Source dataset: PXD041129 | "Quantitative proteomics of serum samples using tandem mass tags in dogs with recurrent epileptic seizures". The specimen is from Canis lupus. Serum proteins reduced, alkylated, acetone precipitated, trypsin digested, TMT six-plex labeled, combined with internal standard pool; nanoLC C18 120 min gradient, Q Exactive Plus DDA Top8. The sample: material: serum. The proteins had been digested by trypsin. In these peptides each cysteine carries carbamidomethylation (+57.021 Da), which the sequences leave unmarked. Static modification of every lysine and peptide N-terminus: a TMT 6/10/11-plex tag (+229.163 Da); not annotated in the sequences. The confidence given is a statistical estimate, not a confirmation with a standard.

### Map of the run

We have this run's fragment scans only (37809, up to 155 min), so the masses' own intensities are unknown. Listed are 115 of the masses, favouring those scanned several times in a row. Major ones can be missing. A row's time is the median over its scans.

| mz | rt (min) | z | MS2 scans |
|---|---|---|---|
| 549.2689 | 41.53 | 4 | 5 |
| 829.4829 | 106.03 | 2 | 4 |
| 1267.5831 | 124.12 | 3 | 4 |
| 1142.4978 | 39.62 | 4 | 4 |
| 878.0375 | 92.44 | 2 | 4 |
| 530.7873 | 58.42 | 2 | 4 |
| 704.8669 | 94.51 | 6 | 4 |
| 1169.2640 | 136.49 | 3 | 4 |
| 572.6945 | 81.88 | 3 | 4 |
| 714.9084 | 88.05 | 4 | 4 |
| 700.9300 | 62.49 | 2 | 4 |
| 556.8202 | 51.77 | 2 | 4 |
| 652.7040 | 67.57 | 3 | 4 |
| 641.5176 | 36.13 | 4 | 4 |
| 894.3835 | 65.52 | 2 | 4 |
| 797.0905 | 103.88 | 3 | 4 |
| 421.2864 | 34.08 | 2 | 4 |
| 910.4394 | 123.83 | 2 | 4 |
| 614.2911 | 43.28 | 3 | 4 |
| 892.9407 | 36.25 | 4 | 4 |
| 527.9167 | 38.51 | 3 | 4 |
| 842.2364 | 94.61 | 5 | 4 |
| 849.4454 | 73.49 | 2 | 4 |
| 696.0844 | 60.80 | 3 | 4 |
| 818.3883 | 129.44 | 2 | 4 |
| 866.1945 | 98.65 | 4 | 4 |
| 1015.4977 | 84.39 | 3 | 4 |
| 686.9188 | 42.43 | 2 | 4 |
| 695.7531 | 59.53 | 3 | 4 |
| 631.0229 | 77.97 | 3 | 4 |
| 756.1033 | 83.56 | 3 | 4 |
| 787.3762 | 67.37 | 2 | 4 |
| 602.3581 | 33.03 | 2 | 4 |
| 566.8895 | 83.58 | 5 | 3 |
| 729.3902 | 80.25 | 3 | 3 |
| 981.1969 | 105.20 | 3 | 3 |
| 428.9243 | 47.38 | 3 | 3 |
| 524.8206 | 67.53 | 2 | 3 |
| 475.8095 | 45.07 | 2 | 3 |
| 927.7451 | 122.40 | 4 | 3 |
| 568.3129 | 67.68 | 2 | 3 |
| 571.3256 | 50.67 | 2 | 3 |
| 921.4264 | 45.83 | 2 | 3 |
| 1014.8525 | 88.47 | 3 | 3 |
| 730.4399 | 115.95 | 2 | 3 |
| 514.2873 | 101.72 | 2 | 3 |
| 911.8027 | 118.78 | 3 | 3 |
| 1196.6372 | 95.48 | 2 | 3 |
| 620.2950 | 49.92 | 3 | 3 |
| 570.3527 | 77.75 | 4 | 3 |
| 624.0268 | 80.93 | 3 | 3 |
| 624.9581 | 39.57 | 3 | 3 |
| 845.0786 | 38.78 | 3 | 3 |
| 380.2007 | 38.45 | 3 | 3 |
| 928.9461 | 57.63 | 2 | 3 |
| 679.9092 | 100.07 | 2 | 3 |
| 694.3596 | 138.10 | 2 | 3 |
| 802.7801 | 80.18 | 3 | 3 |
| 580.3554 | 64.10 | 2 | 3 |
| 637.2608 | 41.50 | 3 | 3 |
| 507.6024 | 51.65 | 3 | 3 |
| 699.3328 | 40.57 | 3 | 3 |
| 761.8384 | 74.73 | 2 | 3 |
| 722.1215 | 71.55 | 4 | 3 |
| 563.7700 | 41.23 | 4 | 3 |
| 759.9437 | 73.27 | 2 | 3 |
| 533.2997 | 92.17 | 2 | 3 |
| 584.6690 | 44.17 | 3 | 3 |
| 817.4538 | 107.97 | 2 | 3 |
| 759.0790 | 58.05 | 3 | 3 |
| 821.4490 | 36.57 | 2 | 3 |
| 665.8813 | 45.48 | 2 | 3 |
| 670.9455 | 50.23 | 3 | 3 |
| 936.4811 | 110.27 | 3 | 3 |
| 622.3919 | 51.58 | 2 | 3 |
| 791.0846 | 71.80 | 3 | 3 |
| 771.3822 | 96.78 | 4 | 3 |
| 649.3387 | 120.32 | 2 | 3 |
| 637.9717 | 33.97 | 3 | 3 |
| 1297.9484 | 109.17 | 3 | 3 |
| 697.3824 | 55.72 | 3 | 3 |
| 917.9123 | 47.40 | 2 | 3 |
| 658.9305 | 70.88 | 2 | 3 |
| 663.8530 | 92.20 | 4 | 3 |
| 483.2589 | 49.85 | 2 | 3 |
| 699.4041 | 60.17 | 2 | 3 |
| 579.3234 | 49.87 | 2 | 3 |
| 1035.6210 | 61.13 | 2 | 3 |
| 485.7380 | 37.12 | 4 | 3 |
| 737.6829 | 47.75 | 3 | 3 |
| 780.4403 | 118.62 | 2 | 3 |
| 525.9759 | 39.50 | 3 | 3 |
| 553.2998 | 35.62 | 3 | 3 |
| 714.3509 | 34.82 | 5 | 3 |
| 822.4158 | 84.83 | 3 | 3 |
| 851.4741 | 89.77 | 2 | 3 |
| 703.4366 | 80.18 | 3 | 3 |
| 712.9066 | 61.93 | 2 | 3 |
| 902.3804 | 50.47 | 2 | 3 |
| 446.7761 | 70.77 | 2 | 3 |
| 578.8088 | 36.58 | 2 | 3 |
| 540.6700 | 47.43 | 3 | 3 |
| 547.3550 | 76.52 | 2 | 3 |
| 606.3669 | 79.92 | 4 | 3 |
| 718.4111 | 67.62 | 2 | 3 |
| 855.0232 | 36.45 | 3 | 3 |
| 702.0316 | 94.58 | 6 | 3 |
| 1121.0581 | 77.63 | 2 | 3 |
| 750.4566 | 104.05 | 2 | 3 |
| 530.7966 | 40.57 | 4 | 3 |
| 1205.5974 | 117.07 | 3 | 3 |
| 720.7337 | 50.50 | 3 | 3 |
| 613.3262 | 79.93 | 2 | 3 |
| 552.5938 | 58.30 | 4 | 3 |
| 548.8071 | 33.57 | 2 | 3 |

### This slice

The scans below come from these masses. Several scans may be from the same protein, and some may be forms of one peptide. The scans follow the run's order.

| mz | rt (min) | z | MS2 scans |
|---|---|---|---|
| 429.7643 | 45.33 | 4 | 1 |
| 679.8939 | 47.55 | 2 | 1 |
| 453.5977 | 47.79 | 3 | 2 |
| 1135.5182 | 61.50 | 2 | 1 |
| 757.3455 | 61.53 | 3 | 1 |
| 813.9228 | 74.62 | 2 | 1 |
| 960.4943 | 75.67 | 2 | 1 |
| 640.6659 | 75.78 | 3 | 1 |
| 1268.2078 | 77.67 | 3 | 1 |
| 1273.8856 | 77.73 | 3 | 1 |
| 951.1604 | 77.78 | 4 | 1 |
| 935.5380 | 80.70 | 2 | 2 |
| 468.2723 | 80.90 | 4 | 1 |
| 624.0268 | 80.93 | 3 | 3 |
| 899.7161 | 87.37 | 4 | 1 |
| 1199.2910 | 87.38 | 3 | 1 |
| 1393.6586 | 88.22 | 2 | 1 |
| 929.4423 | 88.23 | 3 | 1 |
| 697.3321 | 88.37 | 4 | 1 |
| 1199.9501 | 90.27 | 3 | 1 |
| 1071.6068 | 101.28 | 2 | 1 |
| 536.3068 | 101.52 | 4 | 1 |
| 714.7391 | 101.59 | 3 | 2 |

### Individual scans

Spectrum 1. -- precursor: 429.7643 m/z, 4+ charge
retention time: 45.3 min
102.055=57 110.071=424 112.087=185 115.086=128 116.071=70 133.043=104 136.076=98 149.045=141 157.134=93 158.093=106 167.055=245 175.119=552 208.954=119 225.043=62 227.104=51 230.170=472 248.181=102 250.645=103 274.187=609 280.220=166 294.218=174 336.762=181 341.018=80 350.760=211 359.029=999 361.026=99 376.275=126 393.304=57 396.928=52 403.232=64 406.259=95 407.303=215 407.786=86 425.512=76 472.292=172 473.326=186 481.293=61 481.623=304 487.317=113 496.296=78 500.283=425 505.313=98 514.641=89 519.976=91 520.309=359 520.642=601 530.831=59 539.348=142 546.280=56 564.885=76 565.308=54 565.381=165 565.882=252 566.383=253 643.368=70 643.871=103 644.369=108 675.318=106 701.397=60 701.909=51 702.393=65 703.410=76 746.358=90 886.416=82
Explained peaks:
y1: 175.119
y2: 274.187
y3: 403.232
y4: 500.283
y4(2+): 250.645
y9(2+): 565.308
b1(2+): 294.218
b2(2+): 350.760
b3(2+): 407.303
b4(2+): 487.317
b5(2+): 530.831
b6(3+): 406.259
b8(3+): 481.623
b9(3+): 514.641
y1-NH3: 158.093
y7-NH3: 886.416
p-NH3(4+): 425.512
imm E: 102.055
imm R-NH3: 112.087
imm C(cam): 133.043
tag ion: 230.170
Best match: KIICSRPEVR, 99%

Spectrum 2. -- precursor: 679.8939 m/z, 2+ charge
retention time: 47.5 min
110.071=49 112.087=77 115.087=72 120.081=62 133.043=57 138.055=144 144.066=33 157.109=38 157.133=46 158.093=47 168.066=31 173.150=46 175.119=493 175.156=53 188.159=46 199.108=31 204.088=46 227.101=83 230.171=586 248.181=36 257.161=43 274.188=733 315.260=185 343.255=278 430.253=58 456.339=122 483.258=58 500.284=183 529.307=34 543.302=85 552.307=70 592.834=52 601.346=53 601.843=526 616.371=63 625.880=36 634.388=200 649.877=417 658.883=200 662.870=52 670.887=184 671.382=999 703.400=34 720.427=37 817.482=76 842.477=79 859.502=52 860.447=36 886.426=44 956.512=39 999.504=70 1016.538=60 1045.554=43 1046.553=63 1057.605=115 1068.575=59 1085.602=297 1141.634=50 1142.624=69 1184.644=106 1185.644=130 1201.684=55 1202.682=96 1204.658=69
Against scan 1, the neutral mass is about 357.25 Da lighter. Recurring here: that scan's y1, y2 and y4.
Explained peaks:
y1: 175.119
y2: 274.188
y4: 500.284
y8: 1016.538
b1: 343.255
b2: 456.339
b3: 616.371
b4: 703.400
b5: 859.502
b5(2+): 430.253
b7: 1085.602
b7(2+): 543.302
b8(2+): 592.834
y1-H2O: 157.109
y1-NH3: 158.093
y2-NH3: 257.161
y4-NH3: 483.258
y7-NH3: 886.426
y8-NH3: 999.504
b5-NH3: 842.477
b7-NH3: 1068.575
a1: 315.260
a7: 1057.605
p-H2O(2+): 670.887
p-NH3(2+): 671.382
int(PE-CO): 199.108
int(PE): 227.101
imm R-NH3: 112.087
imm C(cam): 133.043
tag ion: 230.171
Best match: IICSRPEVR, 99%

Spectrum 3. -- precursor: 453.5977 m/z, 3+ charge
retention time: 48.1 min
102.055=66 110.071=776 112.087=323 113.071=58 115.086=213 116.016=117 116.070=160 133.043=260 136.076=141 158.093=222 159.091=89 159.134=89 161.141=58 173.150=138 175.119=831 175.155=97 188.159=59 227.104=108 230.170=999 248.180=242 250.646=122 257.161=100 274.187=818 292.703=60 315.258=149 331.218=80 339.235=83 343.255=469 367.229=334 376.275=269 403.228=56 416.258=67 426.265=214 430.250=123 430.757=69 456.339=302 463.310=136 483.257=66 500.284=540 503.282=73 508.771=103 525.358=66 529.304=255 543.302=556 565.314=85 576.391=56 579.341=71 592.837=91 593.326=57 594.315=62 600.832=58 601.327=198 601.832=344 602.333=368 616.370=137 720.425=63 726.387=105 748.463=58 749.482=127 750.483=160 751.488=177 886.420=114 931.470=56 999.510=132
The same neutral mass as scan 2, in a different charge state. Recurring here: that scan's b1, b2, b3, b7(2+), b8(2+), y1, y2 and y4.
Explained peaks:
y1: 175.119
y2: 274.187
y3: 403.228
y4: 500.284
y4(2+): 250.646
y8(2+): 508.771
b1: 343.255
b2: 456.339
b3: 616.370
b7(2+): 543.302
b8(2+): 592.837
y1-NH3: 158.093
y2-NH3: 257.161
y4-NH3: 483.257
y6-NH3: 726.387
y7-NH3: 886.420
y8-NH3: 999.510
a1: 315.258
imm E: 102.055
imm R-NH3: 112.087
imm C(cam): 133.043
tag ion: 230.170
Best match: IICSRPEVR, 99%

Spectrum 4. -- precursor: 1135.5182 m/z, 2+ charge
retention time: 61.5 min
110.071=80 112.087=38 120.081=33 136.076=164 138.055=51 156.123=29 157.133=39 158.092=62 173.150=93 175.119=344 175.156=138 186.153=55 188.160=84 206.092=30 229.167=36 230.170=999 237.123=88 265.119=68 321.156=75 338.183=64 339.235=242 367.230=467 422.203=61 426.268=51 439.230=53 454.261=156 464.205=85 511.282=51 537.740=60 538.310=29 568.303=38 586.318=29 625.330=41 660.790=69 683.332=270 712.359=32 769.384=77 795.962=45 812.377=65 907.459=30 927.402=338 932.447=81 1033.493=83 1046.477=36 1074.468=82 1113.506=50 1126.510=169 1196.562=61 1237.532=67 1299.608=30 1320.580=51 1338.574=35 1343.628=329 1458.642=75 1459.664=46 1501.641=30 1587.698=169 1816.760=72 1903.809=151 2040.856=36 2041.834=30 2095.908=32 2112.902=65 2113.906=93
Explained peaks:
y1: 175.119
y2: 338.183
y3: 439.230
y5: 625.330
y6: 712.359
y7: 769.384
y8: 932.447
y9: 1033.493
y10: 1196.562
y11: 1343.628
y12: 1458.642
y13: 1587.698
y16: 1816.760
y17: 1903.809
b1: 367.230
b2: 454.261
b3: 511.282
b4: 568.303
b5: 683.332
b6: 812.377
b7: 927.402
b8: 1074.468
b9: 1237.532
b10: 1338.574
b11: 1501.641
b17: 2095.908
y1-NH3: 158.092
y2-NH3: 321.156
y3-NH3: 422.203
b10-H2O: 1320.580
b10-H2O(2+): 660.790
a1: 339.235
a2: 426.268
a8: 1046.477
p-H2O(2+): 1126.510
int(YT-CO): 237.123
int(YT): 265.119
imm H: 110.071
imm R-NH3: 112.087
imm F: 120.081
imm Y: 136.076
tag ion: 230.170
Best match: HSGGDEDFYTYGSSVTYR, 99%

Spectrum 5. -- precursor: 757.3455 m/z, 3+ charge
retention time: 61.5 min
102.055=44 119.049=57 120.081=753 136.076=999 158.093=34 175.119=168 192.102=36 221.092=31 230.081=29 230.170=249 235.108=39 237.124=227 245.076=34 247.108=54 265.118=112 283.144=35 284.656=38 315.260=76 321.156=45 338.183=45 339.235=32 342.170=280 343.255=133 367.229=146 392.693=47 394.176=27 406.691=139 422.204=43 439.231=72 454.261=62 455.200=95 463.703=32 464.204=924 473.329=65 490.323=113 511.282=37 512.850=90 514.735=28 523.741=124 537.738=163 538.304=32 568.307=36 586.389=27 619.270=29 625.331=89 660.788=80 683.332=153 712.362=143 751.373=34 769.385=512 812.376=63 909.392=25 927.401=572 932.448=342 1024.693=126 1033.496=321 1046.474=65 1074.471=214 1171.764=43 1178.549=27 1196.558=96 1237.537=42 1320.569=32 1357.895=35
The same neutral mass as scan 4, at another charge and at about the same time. Shared peaks include that scan's y2, y3, y5, y6, y7, y8, y9 and y10.
Explained peaks:
y1: 175.119
y2: 338.183
y3: 439.231
y4: 538.304
y5: 625.331
y6: 712.362
y7: 769.385
y8: 932.448
y9: 1033.496
y10: 1196.558
b1: 367.229
b2: 454.261
b3: 511.282
b4: 568.307
b4(2+): 284.656
b5: 683.332
b5(2+): 342.170
b6: 812.376
b6(2+): 406.691
b7: 927.401
b7(2+): 464.204
b8: 1074.471
b8(2+): 537.738
b9: 1237.537
b9(2+): 619.270
y1-NH3: 158.093
y2-NH3: 321.156
y3-NH3: 422.204
y7-H2O: 751.373
y10-H2O: 1178.549
b7-H2O: 909.392
b7-H2O(2+): 455.200
b10-H2O: 1320.569
b10-H2O(2+): 660.788
a1: 339.235
a8: 1046.474
int(YG): 221.092
int(YT-CO): 237.124
int(DE): 245.076
int(YT-H2O): 247.108
int(YT): 265.118
imm E: 102.055
imm F: 120.081
imm Y: 136.076
tag ion: 230.170
Best match: HSGGDEDFYTYGSSVTYR, 99%

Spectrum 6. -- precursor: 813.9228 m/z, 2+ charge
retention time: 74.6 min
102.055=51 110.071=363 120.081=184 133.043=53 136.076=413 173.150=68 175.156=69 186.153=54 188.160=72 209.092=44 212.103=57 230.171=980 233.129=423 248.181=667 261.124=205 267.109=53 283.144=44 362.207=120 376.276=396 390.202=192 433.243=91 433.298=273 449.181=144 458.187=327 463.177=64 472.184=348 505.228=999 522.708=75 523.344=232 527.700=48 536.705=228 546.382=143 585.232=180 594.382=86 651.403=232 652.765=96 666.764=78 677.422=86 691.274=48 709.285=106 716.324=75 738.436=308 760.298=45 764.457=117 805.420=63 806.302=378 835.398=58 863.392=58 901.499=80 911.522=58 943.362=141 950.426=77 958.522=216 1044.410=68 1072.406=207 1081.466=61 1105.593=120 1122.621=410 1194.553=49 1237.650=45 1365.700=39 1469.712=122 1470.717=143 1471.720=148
Explained peaks:
y1: 376.276
y2: 433.298
y3: 546.382
y4: 677.422
y5: 764.457
y6: 911.522
y8: 1122.621
y9: 1237.650
b1: 390.202
b2: 505.228
b4: 716.324
b5: 863.392
b6: 950.426
b7: 1081.466
b8: 1194.553
y8-NH3: 1105.593
a1: 362.207
a5: 835.398
imm F: 120.081
imm C(cam): 133.043
tag ion: 230.171
Best match: CDPNFSMLGK, 99%

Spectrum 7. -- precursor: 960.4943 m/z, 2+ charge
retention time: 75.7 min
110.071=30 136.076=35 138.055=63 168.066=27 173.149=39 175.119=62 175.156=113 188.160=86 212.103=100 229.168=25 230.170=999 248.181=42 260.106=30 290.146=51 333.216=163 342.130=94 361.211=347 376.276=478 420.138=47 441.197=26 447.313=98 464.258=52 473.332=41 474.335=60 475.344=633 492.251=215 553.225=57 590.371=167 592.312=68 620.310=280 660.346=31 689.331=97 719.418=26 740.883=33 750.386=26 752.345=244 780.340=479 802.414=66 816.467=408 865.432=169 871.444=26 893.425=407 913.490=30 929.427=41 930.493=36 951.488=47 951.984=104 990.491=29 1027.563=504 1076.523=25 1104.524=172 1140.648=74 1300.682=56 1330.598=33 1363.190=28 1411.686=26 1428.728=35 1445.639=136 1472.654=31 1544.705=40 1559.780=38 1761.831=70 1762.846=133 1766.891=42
Explained peaks:
y1: 376.276
y2: 475.344
y3: 590.371
y4: 719.418
y5: 816.467
y7: 1027.563
y8: 1140.648
y9: 1300.682
y10: 1428.728
y11: 1559.780
b1: 361.211
b2: 492.251
b3: 620.310
b4: 780.340
b5: 893.425
b7: 1104.524
b10: 1445.639
b11: 1544.705
y6-NH3: 913.490
a1: 333.216
a2: 464.258
a3: 592.312
a4: 752.345
a5: 865.432
a7: 1076.523
p-H2O(2+): 951.488
p-NH3(2+): 951.984
int(PN): 212.103
int(MQ): 260.106
int(PED): 342.130
int(MQC): 420.138
int(PEDV): 441.197
int(PNPED): 553.225
tag ion: 230.170
Best match: MMQCLPNPEDVK, 99%

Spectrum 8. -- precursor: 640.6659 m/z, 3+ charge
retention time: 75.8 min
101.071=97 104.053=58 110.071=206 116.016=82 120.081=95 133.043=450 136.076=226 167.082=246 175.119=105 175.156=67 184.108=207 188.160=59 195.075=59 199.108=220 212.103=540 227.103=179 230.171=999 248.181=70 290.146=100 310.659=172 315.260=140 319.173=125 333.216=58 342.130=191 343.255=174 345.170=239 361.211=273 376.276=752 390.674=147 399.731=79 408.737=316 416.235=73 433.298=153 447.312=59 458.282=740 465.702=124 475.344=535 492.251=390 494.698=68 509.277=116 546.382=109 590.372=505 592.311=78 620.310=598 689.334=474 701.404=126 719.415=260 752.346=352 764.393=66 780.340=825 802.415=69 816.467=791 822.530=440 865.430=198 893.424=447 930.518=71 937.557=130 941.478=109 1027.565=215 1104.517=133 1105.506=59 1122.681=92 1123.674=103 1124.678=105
The same neutral mass as scan 7, at another charge and at about the same time. Shared peaks include that scan's b5, b7, y1, y2, y3, y4, y5 and y7.
Explained peaks:
y1: 376.276
y2: 475.344
y3: 590.372
y4: 719.415
y5: 816.467
y5(2+): 408.737
y6: 930.518
y7: 1027.565
b1: 361.211
b2: 492.251
b3: 620.310
b4: 780.340
b5: 893.424
b7: 1104.517
y4-H2O: 701.404
y5-H2O(2+): 399.731
a1: 333.216
a3: 592.311
a4: 752.346
a5: 865.430
int(PN-CO): 184.108
int(PE-CO): 199.108
int(PN): 212.103
int(PE): 227.103
int(PED): 342.130
imm Q: 101.071
imm M: 104.053
imm C(cam): 133.043
tag ion: 230.171
Best match: MMQCLPNPEDVK, 99%

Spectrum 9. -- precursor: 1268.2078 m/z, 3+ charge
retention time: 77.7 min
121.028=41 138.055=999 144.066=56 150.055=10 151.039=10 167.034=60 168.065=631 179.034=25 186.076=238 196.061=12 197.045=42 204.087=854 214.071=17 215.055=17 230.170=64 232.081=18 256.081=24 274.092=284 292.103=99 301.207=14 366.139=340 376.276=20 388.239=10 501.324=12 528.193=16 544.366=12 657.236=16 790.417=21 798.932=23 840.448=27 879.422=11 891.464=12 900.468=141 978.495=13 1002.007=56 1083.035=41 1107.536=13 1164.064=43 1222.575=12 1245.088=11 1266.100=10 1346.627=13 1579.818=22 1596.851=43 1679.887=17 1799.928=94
Explained peaks:
y1: 376.276
b1: 301.207
b2: 388.239
b3: 501.324
b6: 879.422
b7: 978.495
b8: 1107.536
HexNAc fragment oxonium: 138.055
HexNAc fragment oxonium: 144.066
HexNAc-2H2O oxonium: 168.065
HexNAc-H2O oxonium: 186.076
HexNAc oxonium: 204.087
NeuAc-H2O oxonium: 274.092
NeuAc oxonium: 292.103
HexHexNAc oxonium: 366.139
Hex2HexNAc oxonium: 528.193
HexHexNAcNeuAc oxonium: 657.236
Y0(2+): 798.932
Y1(2+): 900.468
Y2(2+): 1002.007
Y3(2+): 1083.035
Y4(2+): 1164.064
Y5(2+): 1245.088
Y0: 1596.851
Y1: 1799.928
tag ion: 230.170
Best match: ASISCMVEN[Glycan:HexNAc4Hex5NeuAc2]K picked at isotope +1, 90%

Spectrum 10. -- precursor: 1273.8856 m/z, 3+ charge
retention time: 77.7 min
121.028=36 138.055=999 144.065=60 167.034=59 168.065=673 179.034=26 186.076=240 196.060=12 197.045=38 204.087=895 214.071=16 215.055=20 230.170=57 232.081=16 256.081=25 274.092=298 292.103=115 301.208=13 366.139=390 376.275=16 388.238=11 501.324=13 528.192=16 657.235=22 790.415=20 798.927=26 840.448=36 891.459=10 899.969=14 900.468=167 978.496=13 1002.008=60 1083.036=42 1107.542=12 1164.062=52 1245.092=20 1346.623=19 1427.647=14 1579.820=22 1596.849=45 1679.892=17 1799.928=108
Explained peaks:
y1: 376.275
b1: 301.208
b2: 388.238
b3: 501.324
b7: 978.496
b8: 1107.542
HexNAc fragment oxonium: 138.055
HexNAc fragment oxonium: 144.065
HexNAc-2H2O oxonium: 168.065
HexNAc-H2O oxonium: 186.076
HexNAc oxonium: 204.087
HexHexNAc oxonium: 366.139
Hex2HexNAc oxonium: 528.192
Y0(2+): 798.927
Y1(2+): 900.468
Y2(2+): 1002.008
Y3(2+): 1083.036
Y4(2+): 1164.062
Y5(2+): 1245.092
Y0: 1596.849
Y1: 1799.928
tag ion: 230.170
Best match: ASISCMVENK, glycosylated (about 2223 Da of glycan, composition uncertain), 90%

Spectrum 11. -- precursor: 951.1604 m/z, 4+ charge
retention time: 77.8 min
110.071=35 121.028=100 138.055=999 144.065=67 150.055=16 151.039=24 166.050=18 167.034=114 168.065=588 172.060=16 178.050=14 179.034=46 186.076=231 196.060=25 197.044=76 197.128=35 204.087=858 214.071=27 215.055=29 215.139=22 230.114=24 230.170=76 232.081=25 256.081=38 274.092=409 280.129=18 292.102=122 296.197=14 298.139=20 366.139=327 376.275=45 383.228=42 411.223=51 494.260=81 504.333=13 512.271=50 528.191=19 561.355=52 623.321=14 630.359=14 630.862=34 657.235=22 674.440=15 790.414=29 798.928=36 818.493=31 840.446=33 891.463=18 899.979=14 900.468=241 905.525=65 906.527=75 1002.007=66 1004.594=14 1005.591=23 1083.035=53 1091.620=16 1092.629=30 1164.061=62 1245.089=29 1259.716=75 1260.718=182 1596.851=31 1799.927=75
Explained peaks: no ion series assigned
Best match: not identified

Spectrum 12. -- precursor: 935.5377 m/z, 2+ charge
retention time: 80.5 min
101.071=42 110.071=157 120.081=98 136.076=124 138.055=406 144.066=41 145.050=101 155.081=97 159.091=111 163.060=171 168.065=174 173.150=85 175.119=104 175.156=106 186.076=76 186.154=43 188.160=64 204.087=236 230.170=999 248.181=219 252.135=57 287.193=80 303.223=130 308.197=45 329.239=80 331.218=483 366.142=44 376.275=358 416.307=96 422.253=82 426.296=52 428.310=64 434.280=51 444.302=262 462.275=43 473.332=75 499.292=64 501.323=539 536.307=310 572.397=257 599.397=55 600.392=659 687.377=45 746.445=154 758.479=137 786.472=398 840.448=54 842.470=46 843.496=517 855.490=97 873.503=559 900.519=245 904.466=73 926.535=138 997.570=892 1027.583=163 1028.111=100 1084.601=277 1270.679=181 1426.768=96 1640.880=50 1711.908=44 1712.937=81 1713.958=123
Explained peaks:
y1: 376.275
y2: 536.307
y4: 746.445
y5: 843.496
y6: 900.519
y7: 997.570
y7(2+): 499.292
y8: 1084.601
y9: 1270.679
y11: 1426.768
b1: 331.218
b2: 444.302
b3: 501.323
b4: 600.392
b5: 786.472
b6: 873.503
b8: 1027.583
b2-H2O: 426.296
b6-H2O: 855.490
a1: 303.223
a2: 416.307
a3: 473.332
a4: 572.397
a5: 758.479
p-H2O(2+): 926.535
int(PG): 155.081
int(PGP): 252.135
int(PPI): 308.197
imm W: 159.091
tag ion: 230.170
Best match: TIGVWSPGPPICK, 99%

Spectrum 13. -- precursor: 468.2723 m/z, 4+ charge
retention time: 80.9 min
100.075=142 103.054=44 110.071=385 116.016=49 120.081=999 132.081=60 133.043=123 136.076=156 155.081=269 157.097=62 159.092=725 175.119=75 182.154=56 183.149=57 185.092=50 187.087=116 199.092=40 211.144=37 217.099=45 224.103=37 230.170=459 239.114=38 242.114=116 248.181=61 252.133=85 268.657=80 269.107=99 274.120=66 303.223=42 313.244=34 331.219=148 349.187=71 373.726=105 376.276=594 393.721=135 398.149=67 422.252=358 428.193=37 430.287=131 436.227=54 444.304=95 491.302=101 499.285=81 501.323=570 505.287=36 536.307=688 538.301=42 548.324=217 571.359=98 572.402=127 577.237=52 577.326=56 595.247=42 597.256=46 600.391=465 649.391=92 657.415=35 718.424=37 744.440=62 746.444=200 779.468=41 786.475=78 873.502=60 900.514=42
The same neutral mass as scan 12, at another charge and at about the same time. Recurring here: scan 12's b4, b5, b6, y1, y2, y4, y6 and y7(2+).
Explained peaks:
y1: 376.276
y2: 536.307
y2(2+): 268.657
y3: 649.391
y4: 746.444
y4(2+): 373.726
y5(2+): 422.252
y6: 900.514
y7(2+): 499.285
b1: 331.219
b2: 444.304
b3: 501.323
b4: 600.391
b5: 786.475
b6: 873.502
a1: 303.223
int(PG): 155.081
int(GV): 157.097
int(PI-CO): 183.149
int(SP): 185.092
int(PI): 211.144
int(SPG-H2O): 224.103
int(SPG): 242.114
int(PGP): 252.133
int(WS): 274.120
int(PGPP): 349.187
int(WSPG): 428.193
imm C(cam): 133.043
imm W: 159.092
tag ion: 230.170
Best match: TIGVWSPGPPICK, 99%

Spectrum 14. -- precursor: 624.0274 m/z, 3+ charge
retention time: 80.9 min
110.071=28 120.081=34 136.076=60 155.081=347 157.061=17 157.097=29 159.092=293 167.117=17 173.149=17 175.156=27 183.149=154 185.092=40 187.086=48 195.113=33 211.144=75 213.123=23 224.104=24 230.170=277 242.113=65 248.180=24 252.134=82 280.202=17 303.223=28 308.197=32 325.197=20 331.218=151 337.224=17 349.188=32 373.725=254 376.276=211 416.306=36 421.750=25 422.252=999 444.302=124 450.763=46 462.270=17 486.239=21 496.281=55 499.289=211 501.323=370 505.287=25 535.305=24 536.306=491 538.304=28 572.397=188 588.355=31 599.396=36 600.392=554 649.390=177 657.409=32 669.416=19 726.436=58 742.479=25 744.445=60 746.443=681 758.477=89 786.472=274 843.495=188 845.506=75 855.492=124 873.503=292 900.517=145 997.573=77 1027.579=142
The same neutral mass as scan 13, at another charge and at about the same time. Recurring here: that scan's y1, y2, y3, y4, y4(2+), y5(2+), y6 and y7(2+).
Explained peaks:
y1: 376.276
y2: 536.306
y3: 649.390
y3(2+): 325.197
y4: 746.443
y4(2+): 373.725
y5: 843.495
y5(2+): 422.252
y6: 900.517
y6(2+): 450.763
y7: 997.573
y7(2+): 499.289
b1: 331.218
b2: 444.302
b3: 501.323
b4: 600.392
b5: 786.472
b6: 873.503
b8: 1027.579
b6-H2O: 855.492
a1: 303.223
a2: 416.306
a4: 572.397
a5: 758.477
a6: 845.506
int(PG): 155.081
int(GV): 157.097
int(PP-CO): 167.117
int(PI-CO): 183.149
int(SP): 185.092
int(PP): 195.113
int(PI): 211.144
int(SPG-H2O): 224.104
int(SPG): 242.113
int(PGP): 252.134
int(PPI): 308.197
int(PGPP): 349.188
int(PGPPI): 462.270
imm W: 159.092
tag ion: 230.170
Best match: TIGVWSPGPPICK, 99%

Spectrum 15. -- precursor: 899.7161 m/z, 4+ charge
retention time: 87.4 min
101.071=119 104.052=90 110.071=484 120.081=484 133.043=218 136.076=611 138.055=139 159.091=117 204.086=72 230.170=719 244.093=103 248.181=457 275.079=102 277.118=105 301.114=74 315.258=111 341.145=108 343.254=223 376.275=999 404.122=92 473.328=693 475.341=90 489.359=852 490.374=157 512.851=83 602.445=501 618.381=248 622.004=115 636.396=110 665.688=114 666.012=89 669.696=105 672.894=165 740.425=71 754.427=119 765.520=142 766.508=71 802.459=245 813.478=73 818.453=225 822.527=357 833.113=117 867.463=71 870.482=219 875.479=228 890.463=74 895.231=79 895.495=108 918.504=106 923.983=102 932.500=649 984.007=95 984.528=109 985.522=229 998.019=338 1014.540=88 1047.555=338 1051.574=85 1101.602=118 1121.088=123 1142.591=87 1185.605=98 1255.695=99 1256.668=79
Explained peaks:
y1: 376.275
y2: 489.359
y3: 602.445
y5: 822.527
b1: 343.254
b10(2+): 672.894
b11(2+): 754.427
b12(2+): 818.453
b13(2+): 875.479
b14(2+): 932.500
b15(2+): 998.019
b16(2+): 1047.555
b17(2+): 1121.088
b18(2+): 1185.605
b14-NH3(2+): 923.983
a1: 315.258
int(NE): 244.093
int(CN): 275.079
int(FE): 277.118
int(NEG): 301.114
int(ECN): 404.122
imm Q: 101.071
imm M: 104.052
imm F: 120.081
imm C(cam): 133.043
imm Y: 136.076
tag ion: 230.170
Best match: IISGLRPTYNYQNNMVFECNEGYILK picked at isotope +1, 75%; IISGLRPTYNYQNNMVFECN[Deamidated]EGYILK, 20%
A deamidated peptide is hard to tell from a heavier isotope of the unmodified one.

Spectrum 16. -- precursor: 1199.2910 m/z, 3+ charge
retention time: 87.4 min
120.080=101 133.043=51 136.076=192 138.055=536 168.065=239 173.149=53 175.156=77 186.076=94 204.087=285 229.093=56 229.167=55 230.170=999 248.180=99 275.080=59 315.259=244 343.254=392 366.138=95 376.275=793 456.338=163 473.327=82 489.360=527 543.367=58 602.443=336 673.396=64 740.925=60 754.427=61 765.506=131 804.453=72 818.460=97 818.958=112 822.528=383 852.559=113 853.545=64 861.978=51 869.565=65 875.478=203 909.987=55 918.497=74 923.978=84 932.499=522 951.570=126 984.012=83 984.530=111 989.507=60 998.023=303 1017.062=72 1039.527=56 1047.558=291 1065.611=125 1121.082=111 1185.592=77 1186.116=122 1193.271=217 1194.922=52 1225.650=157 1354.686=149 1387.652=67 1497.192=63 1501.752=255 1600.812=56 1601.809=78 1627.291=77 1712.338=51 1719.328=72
Explained peaks:
y1: 376.275
y2: 489.360
y3: 602.443
y4: 765.506
y5: 822.528
y6: 951.570
y7: 1065.611
y8: 1225.650
y9: 1354.686
y10: 1501.752
y11: 1600.812
b1: 343.254
b2: 456.338
b3: 543.367
b11(2+): 754.427
b12(2+): 818.460
b13(2+): 875.478
b14(2+): 932.499
b15(2+): 998.023
b16(2+): 1047.558
b17(2+): 1121.082
b14-NH3(2+): 923.978
b15-NH3(2+): 989.507
a1: 315.259
p-NH3(3+): 1193.271
int(NN): 229.093
int(CN): 275.080
imm F: 120.080
imm C(cam): 133.043
imm Y: 136.076
tag ion: 230.170
b12(2+) 13C: 818.958
y11 13C: 1601.809
Best match: IISGLRPTYNYQNNMVFECNEGYILK picked at isotope +1, 99%

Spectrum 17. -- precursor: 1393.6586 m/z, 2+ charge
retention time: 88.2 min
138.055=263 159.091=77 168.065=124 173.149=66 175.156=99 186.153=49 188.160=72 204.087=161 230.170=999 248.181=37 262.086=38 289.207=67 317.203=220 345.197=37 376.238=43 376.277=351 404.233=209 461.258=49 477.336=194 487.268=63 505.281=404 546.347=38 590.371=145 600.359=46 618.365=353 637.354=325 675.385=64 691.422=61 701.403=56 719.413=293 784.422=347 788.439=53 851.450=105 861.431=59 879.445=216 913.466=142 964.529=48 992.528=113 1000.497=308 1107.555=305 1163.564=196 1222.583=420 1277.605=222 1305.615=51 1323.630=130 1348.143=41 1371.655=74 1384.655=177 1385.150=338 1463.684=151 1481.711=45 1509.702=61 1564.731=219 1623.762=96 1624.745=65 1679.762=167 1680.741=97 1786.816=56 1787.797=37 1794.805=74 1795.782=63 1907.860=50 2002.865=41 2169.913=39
Explained peaks:
y1: 376.277
y3: 637.354
y4: 784.422
y5: 913.466
y6: 1000.497
y7: 1163.564
y8: 1277.605
y9: 1463.684
y10: 1564.731
y11: 1679.762
y13: 1907.860
b1: 317.203
b2: 404.233
b3: 505.281
b4: 618.365
b5: 719.413
b6: 879.445
b7: 992.528
b8: 1107.555
b9: 1222.583
b10: 1323.630
b11: 1509.702
b12: 1623.762
b13: 1786.816
b3-H2O: 487.268
b4-H2O: 600.359
b5-H2O: 701.403
b6-H2O: 861.431
b10-H2O: 1305.615
a1: 289.207
a2: 376.238
a4: 590.371
a5: 691.422
a6: 851.450
a7: 964.529
a11: 1481.711
p-H2O(2+): 1384.655
p-NH3(2+): 1385.150
int(TC): 262.086
imm W: 159.091
tag ion: 230.170
Best match: SSTLTCLDDTWNYSEFCTK, 99%

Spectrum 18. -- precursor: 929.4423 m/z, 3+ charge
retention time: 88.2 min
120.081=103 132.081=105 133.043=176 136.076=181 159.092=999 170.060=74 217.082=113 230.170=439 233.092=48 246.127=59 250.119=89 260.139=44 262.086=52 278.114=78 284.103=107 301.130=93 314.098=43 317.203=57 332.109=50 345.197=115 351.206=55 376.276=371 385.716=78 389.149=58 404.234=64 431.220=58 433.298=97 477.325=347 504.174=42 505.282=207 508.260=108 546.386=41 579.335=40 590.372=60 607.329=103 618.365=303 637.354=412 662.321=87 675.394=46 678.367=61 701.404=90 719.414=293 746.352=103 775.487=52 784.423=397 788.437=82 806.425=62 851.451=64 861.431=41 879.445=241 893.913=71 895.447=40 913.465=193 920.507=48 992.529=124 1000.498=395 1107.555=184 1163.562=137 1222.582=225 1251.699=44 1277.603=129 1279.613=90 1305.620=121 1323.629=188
The same neutral mass as scan 17, at another charge and at about the same time. Recurring here: that scan's b10, y1, y3, y4, y5, y6, y7 and y8.
Explained peaks:
y1: 376.276
y2: 477.325
y3: 637.354
y4: 784.423
y5: 913.465
y6: 1000.498
y7: 1163.562
y8: 1277.603
b1: 317.203
b2: 404.234
b3: 505.282
b4: 618.365
b5: 719.414
b6: 879.445
b7: 992.529
b8: 1107.555
b9: 1222.582
b10: 1323.629
y5-H2O: 895.447
b5-H2O: 701.404
b6-H2O: 861.431
b10-H2O: 1305.620
a4: 590.372
a6: 851.451
int(DT): 217.082
int(NY-CO): 250.119
int(TC): 262.086
int(NY): 278.114
int(WN): 301.130
int(DDT-H2O): 314.098
int(DDT): 332.109
int(CLD): 389.149
int(CLDD): 504.174
imm F: 120.081
imm C(cam): 133.043
imm Y: 136.076
imm W: 159.092
tag ion: 230.170
Best match: SSTLTCLDDTWNYSEFCTK, 99%
Probable co-eluting peptide: DYVAQFEASALGK (2+, m/z 929.01): y2 433.298, b2 508.260, b3 607.329, b4 678.367, y6 775.487, b5 806.425

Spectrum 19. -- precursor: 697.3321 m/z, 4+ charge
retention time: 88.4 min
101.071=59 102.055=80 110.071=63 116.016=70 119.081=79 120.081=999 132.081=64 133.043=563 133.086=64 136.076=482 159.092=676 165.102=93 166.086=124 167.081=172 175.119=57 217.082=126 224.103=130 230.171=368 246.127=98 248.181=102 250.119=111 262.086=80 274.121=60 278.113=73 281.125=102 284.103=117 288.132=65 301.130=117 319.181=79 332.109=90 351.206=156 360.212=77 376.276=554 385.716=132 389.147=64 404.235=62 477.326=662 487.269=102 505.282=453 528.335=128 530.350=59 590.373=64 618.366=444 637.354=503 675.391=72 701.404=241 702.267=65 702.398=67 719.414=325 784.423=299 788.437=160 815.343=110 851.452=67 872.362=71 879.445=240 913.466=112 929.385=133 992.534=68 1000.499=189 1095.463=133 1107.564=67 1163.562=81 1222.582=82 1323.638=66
The same neutral mass as scan 17, at another charge and at about the same time. Recurring here: that scan's b9, b10, y1, y3, y4, y5, y6 and y7.
Explained peaks:
y1: 376.276
y2: 477.326
y3: 637.354
y3(2+): 319.181
y4: 784.423
y5: 913.466
y6: 1000.499
y7: 1163.562
b2: 404.235
b3: 505.282
b4: 618.366
b5: 719.414
b6: 879.445
b7: 992.534
b8: 1107.564
b9: 1222.582
b10: 1323.638
b3-H2O: 487.269
b5-H2O: 701.404
a4: 590.373
a6: 851.452
int(DT): 217.082
int(CL-CO): 246.127
int(NY-CO): 250.119
int(TC): 262.086
int(CL): 274.121
int(NY): 278.113
int(TW): 288.132
int(WN): 301.130
int(DDT): 332.109
int(CLD): 389.147
imm E: 102.055
imm F: 120.081
imm C(cam): 133.043
imm Y: 136.076
imm W: 159.092
tag ion: 230.171
Best match: SSTLTCLDDTWNYSEFCTK, 99%

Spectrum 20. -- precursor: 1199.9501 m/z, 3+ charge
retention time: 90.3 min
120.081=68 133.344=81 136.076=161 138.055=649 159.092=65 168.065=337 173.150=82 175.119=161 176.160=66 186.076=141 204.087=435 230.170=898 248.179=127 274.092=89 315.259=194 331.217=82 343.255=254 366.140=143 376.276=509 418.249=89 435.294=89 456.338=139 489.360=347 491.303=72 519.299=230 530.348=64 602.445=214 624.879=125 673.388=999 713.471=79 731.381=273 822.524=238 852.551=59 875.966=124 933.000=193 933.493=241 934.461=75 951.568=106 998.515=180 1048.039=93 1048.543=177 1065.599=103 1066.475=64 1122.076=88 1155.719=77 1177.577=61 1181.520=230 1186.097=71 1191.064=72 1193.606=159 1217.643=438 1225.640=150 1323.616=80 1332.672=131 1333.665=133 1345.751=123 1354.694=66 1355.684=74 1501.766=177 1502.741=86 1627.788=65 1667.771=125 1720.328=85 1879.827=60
Explained peaks:
y1: 376.276
y2: 489.360
y3: 602.445
y5: 822.524
y6: 951.568
y7: 1065.599
y8: 1225.640
y9: 1354.694
y10: 1501.766
b1: 343.255
b2: 456.338
b5: 713.471
b6(2+): 435.294
b10: 1345.751
b10(2+): 673.388
b13(2+): 875.966
b14(2+): 933.000
b15(2+): 998.515
b16(2+): 1048.039
b18(2+): 1186.097
b6-NH3: 852.551
b18-NH3(2+): 1177.577
a1: 315.259
p-NH3(3+): 1193.606
imm F: 120.081
imm Y: 136.076
tag ion: 230.170
b16(2+) 13C: 1048.543
Best match: IISGLRPTYN[Deamidated]YQNNMVFECNEGYILK picked at isotope +2, 90%

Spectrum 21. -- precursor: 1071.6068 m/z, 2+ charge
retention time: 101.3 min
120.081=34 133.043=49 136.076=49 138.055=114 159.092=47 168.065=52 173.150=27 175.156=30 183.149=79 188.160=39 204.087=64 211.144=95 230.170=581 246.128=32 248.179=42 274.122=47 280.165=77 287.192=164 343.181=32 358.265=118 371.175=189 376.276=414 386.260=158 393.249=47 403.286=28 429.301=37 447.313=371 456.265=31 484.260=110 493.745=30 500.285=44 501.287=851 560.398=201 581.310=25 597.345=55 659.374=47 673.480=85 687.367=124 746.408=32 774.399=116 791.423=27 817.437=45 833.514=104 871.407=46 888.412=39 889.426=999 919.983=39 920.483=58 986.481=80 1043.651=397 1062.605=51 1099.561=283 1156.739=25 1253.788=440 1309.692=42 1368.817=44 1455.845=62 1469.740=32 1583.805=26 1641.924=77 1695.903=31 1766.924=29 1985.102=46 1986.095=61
Explained peaks:
y1: 376.276
y2: 447.313
y3: 560.398
y4: 673.480
y5: 833.514
y7: 1043.651
y8: 1156.739
y9: 1253.788
y10: 1368.817
y11: 1455.845
y12: 1641.924
b1: 287.192
b2: 386.260
b3: 501.287
b4: 687.367
b5: 774.399
b6: 889.426
b7: 986.481
b8: 1099.561
b10: 1309.692
b11: 1469.740
b13: 1695.903
b14: 1766.924
y2-H2O: 429.301
b6-H2O: 871.407
a2: 358.265
a4: 659.374
a5: 746.408
p-H2O(2+): 1062.605
int(PL-CO): 183.149
int(PL): 211.144
int(LC-CO): 246.128
int(LC): 274.122
int(PLC): 371.175
int(LPLC): 484.260
int(PLPLC): 581.310
int(PLCII): 597.345
imm C(cam): 133.043
imm W: 159.092
tag ion: 230.170
Best match: GVDWSDPLPLCIIAK, 99%

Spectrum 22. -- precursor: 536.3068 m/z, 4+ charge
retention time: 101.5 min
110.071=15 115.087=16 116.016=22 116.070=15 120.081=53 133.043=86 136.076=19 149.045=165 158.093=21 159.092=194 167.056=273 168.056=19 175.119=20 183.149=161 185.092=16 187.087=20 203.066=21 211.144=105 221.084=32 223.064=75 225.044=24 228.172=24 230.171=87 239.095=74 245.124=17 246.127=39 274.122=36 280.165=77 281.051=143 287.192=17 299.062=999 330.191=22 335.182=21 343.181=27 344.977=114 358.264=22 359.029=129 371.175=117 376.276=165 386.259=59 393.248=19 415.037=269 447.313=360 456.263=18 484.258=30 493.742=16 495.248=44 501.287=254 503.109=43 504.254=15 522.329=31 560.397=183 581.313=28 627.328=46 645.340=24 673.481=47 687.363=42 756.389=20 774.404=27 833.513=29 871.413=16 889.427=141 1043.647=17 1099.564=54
Same neutral mass as scan 21, in a different charge state and at about the same time. The peaks in common include that scan's b6, b8, y1, y2, y3, y4, y5 and y7.
Explained peaks:
y1: 376.276
y2: 447.313
y3: 560.397
y4: 673.481
y5: 833.513
y7: 1043.647
y7(2+): 522.329
b1: 287.192
b2: 386.259
b3: 501.287
b4: 687.363
b5: 774.404
b6: 889.427
b8: 1099.564
b5-H2O: 756.389
b6-H2O: 871.413
a2: 358.264
int(PLC): 371.175
int(LPLC): 484.258
int(PLPLC): 581.313
imm C(cam): 133.043
imm W: 159.092
tag ion: 230.171
Best match: GVDWSDPLPLCIIAK, 99%

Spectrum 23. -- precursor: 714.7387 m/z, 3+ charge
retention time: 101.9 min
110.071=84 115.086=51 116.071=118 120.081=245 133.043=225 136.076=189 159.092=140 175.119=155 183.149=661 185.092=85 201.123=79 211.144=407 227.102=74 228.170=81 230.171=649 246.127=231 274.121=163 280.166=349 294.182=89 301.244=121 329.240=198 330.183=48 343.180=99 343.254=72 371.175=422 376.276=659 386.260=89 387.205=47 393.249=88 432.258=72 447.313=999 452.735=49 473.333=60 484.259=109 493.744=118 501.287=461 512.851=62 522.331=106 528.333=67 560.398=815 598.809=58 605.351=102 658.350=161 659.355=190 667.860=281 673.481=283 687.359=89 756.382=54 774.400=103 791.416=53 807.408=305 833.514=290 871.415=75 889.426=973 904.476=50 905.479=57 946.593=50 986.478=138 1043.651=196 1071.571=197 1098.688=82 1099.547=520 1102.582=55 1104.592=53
Same neutral mass as scan 22, at another charge and at about the same time. The peaks in common include scan 22's b6, y1, y2, y3, y4, y5, y7 and y7(2+).
Explained peaks:
y1: 376.276
y2: 447.313
y3: 560.398
y4: 673.481
y5: 833.514
y6: 946.593
y7: 1043.651
y7(2+): 522.331
b2: 386.260
b3: 501.287
b5: 774.400
b6: 889.426
b7: 986.478
b5-H2O: 756.382
b6-H2O: 871.415
int(PL-CO): 183.149
int(PL): 211.144
int(WS): 274.121
int(PLC): 371.175
int(LCI): 387.205
int(LPLC): 484.259
imm C(cam): 133.043
imm W: 159.092
tag ion: 230.171
Best match: GVDWSDPLPLCIIAK, 99%

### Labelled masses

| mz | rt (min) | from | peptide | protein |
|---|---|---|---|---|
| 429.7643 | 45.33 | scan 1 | KIICSRPEVR | Complement component 4 binding protein alpha (A0A8C0YYV5) |
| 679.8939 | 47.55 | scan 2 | IICSRPEVR | Complement component 4 binding protein alpha (A0A8C0YYV5) |
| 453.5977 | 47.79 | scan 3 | IICSRPEVR | Complement component 4 binding protein alpha (A0A8C0YYV5) |
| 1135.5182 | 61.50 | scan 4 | HSGGDEDFYTYGSSVTYR | Complement component 4 binding protein alpha (A0A8C0YYV5) |
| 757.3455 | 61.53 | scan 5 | HSGGDEDFYTYGSSVTYR | Complement component 4 binding protein alpha (A0A8C0YYV5) |
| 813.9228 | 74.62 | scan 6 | CDPNFSMLGK | Complement component 4 binding protein alpha (A0A8C0YYV5) |
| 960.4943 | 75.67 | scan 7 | MMQCLPNPEDVK | a variant or close relative of Complement component 4 binding protein alpha (A0A8C0YYV5) |
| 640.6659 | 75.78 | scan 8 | MMQCLPNPEDVK | a variant or close relative of Complement component 4 binding protein alpha (A0A8C0YYV5) |
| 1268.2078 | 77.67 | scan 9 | ASISCMVEN[Glycan:HexNAc4Hex5NeuAc2]K picked at isotope +1 | Complement component 4 binding protein alpha (A0A8C0YYV5) |
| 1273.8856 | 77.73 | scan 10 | ASISCMVENK plus an N-glycan near 2223 Da; its composition is open | Complement component 4 binding protein alpha (A0A8C0YYV5) |
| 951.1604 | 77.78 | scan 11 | unassigned | - |
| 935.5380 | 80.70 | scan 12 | TIGVWSPGPPICK | Complement component 4 binding protein alpha (A0A8C0YYV5) |
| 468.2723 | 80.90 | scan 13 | TIGVWSPGPPICK | Complement component 4 binding protein alpha (A0A8C0YYV5) |
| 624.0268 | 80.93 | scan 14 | TIGVWSPGPPICK | Complement component 4 binding protein alpha (A0A8C0YYV5) |
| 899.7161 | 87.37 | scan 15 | IISGLRPTYNYQNNMVFECNEGYILK picked at isotope +1 (uncertain) | Complement component 4 binding protein alpha (A0A8C0YYV5) |
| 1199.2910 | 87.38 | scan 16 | IISGLRPTYNYQNNMVFECNEGYILK picked at isotope +1 | Complement component 4 binding protein alpha (A0A8C0YYV5) |
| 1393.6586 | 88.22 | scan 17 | SSTLTCLDDTWNYSEFCTK | Complement component 4 binding protein alpha (A0A8C0YYV5) |
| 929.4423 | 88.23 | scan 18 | SSTLTCLDDTWNYSEFCTK | Complement component 4 binding protein alpha (A0A8C0YYV5) |
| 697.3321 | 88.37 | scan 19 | SSTLTCLDDTWNYSEFCTK | Complement component 4 binding protein alpha (A0A8C0YYV5) |
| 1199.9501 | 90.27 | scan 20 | IISGLRPTYN[Deamidated]YQNNMVFECNEGYILK picked at isotope +2 | Complement component 4 binding protein alpha (A0A8C0YYV5) |
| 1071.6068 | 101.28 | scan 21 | GVDWSDPLPLCIIAK | Complement component 4 binding protein alpha (A0A8C0YYV5) |
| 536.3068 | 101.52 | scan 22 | GVDWSDPLPLCIIAK | Complement component 4 binding protein alpha (A0A8C0YYV5) |
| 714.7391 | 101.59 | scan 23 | GVDWSDPLPLCIIAK | Complement component 4 binding protein alpha (A0A8C0YYV5) |

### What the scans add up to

- Scans 1, 2, 3, 4, 5, 6, 7, 8, 9, 10, 12, 13, 14, 15, 16, 17, 18, 19, 20, 21, 22 and 23: 10 peptides of Complement component 4 binding protein alpha (LOC100855476, A0A8C0YYV5) or of its close relatives.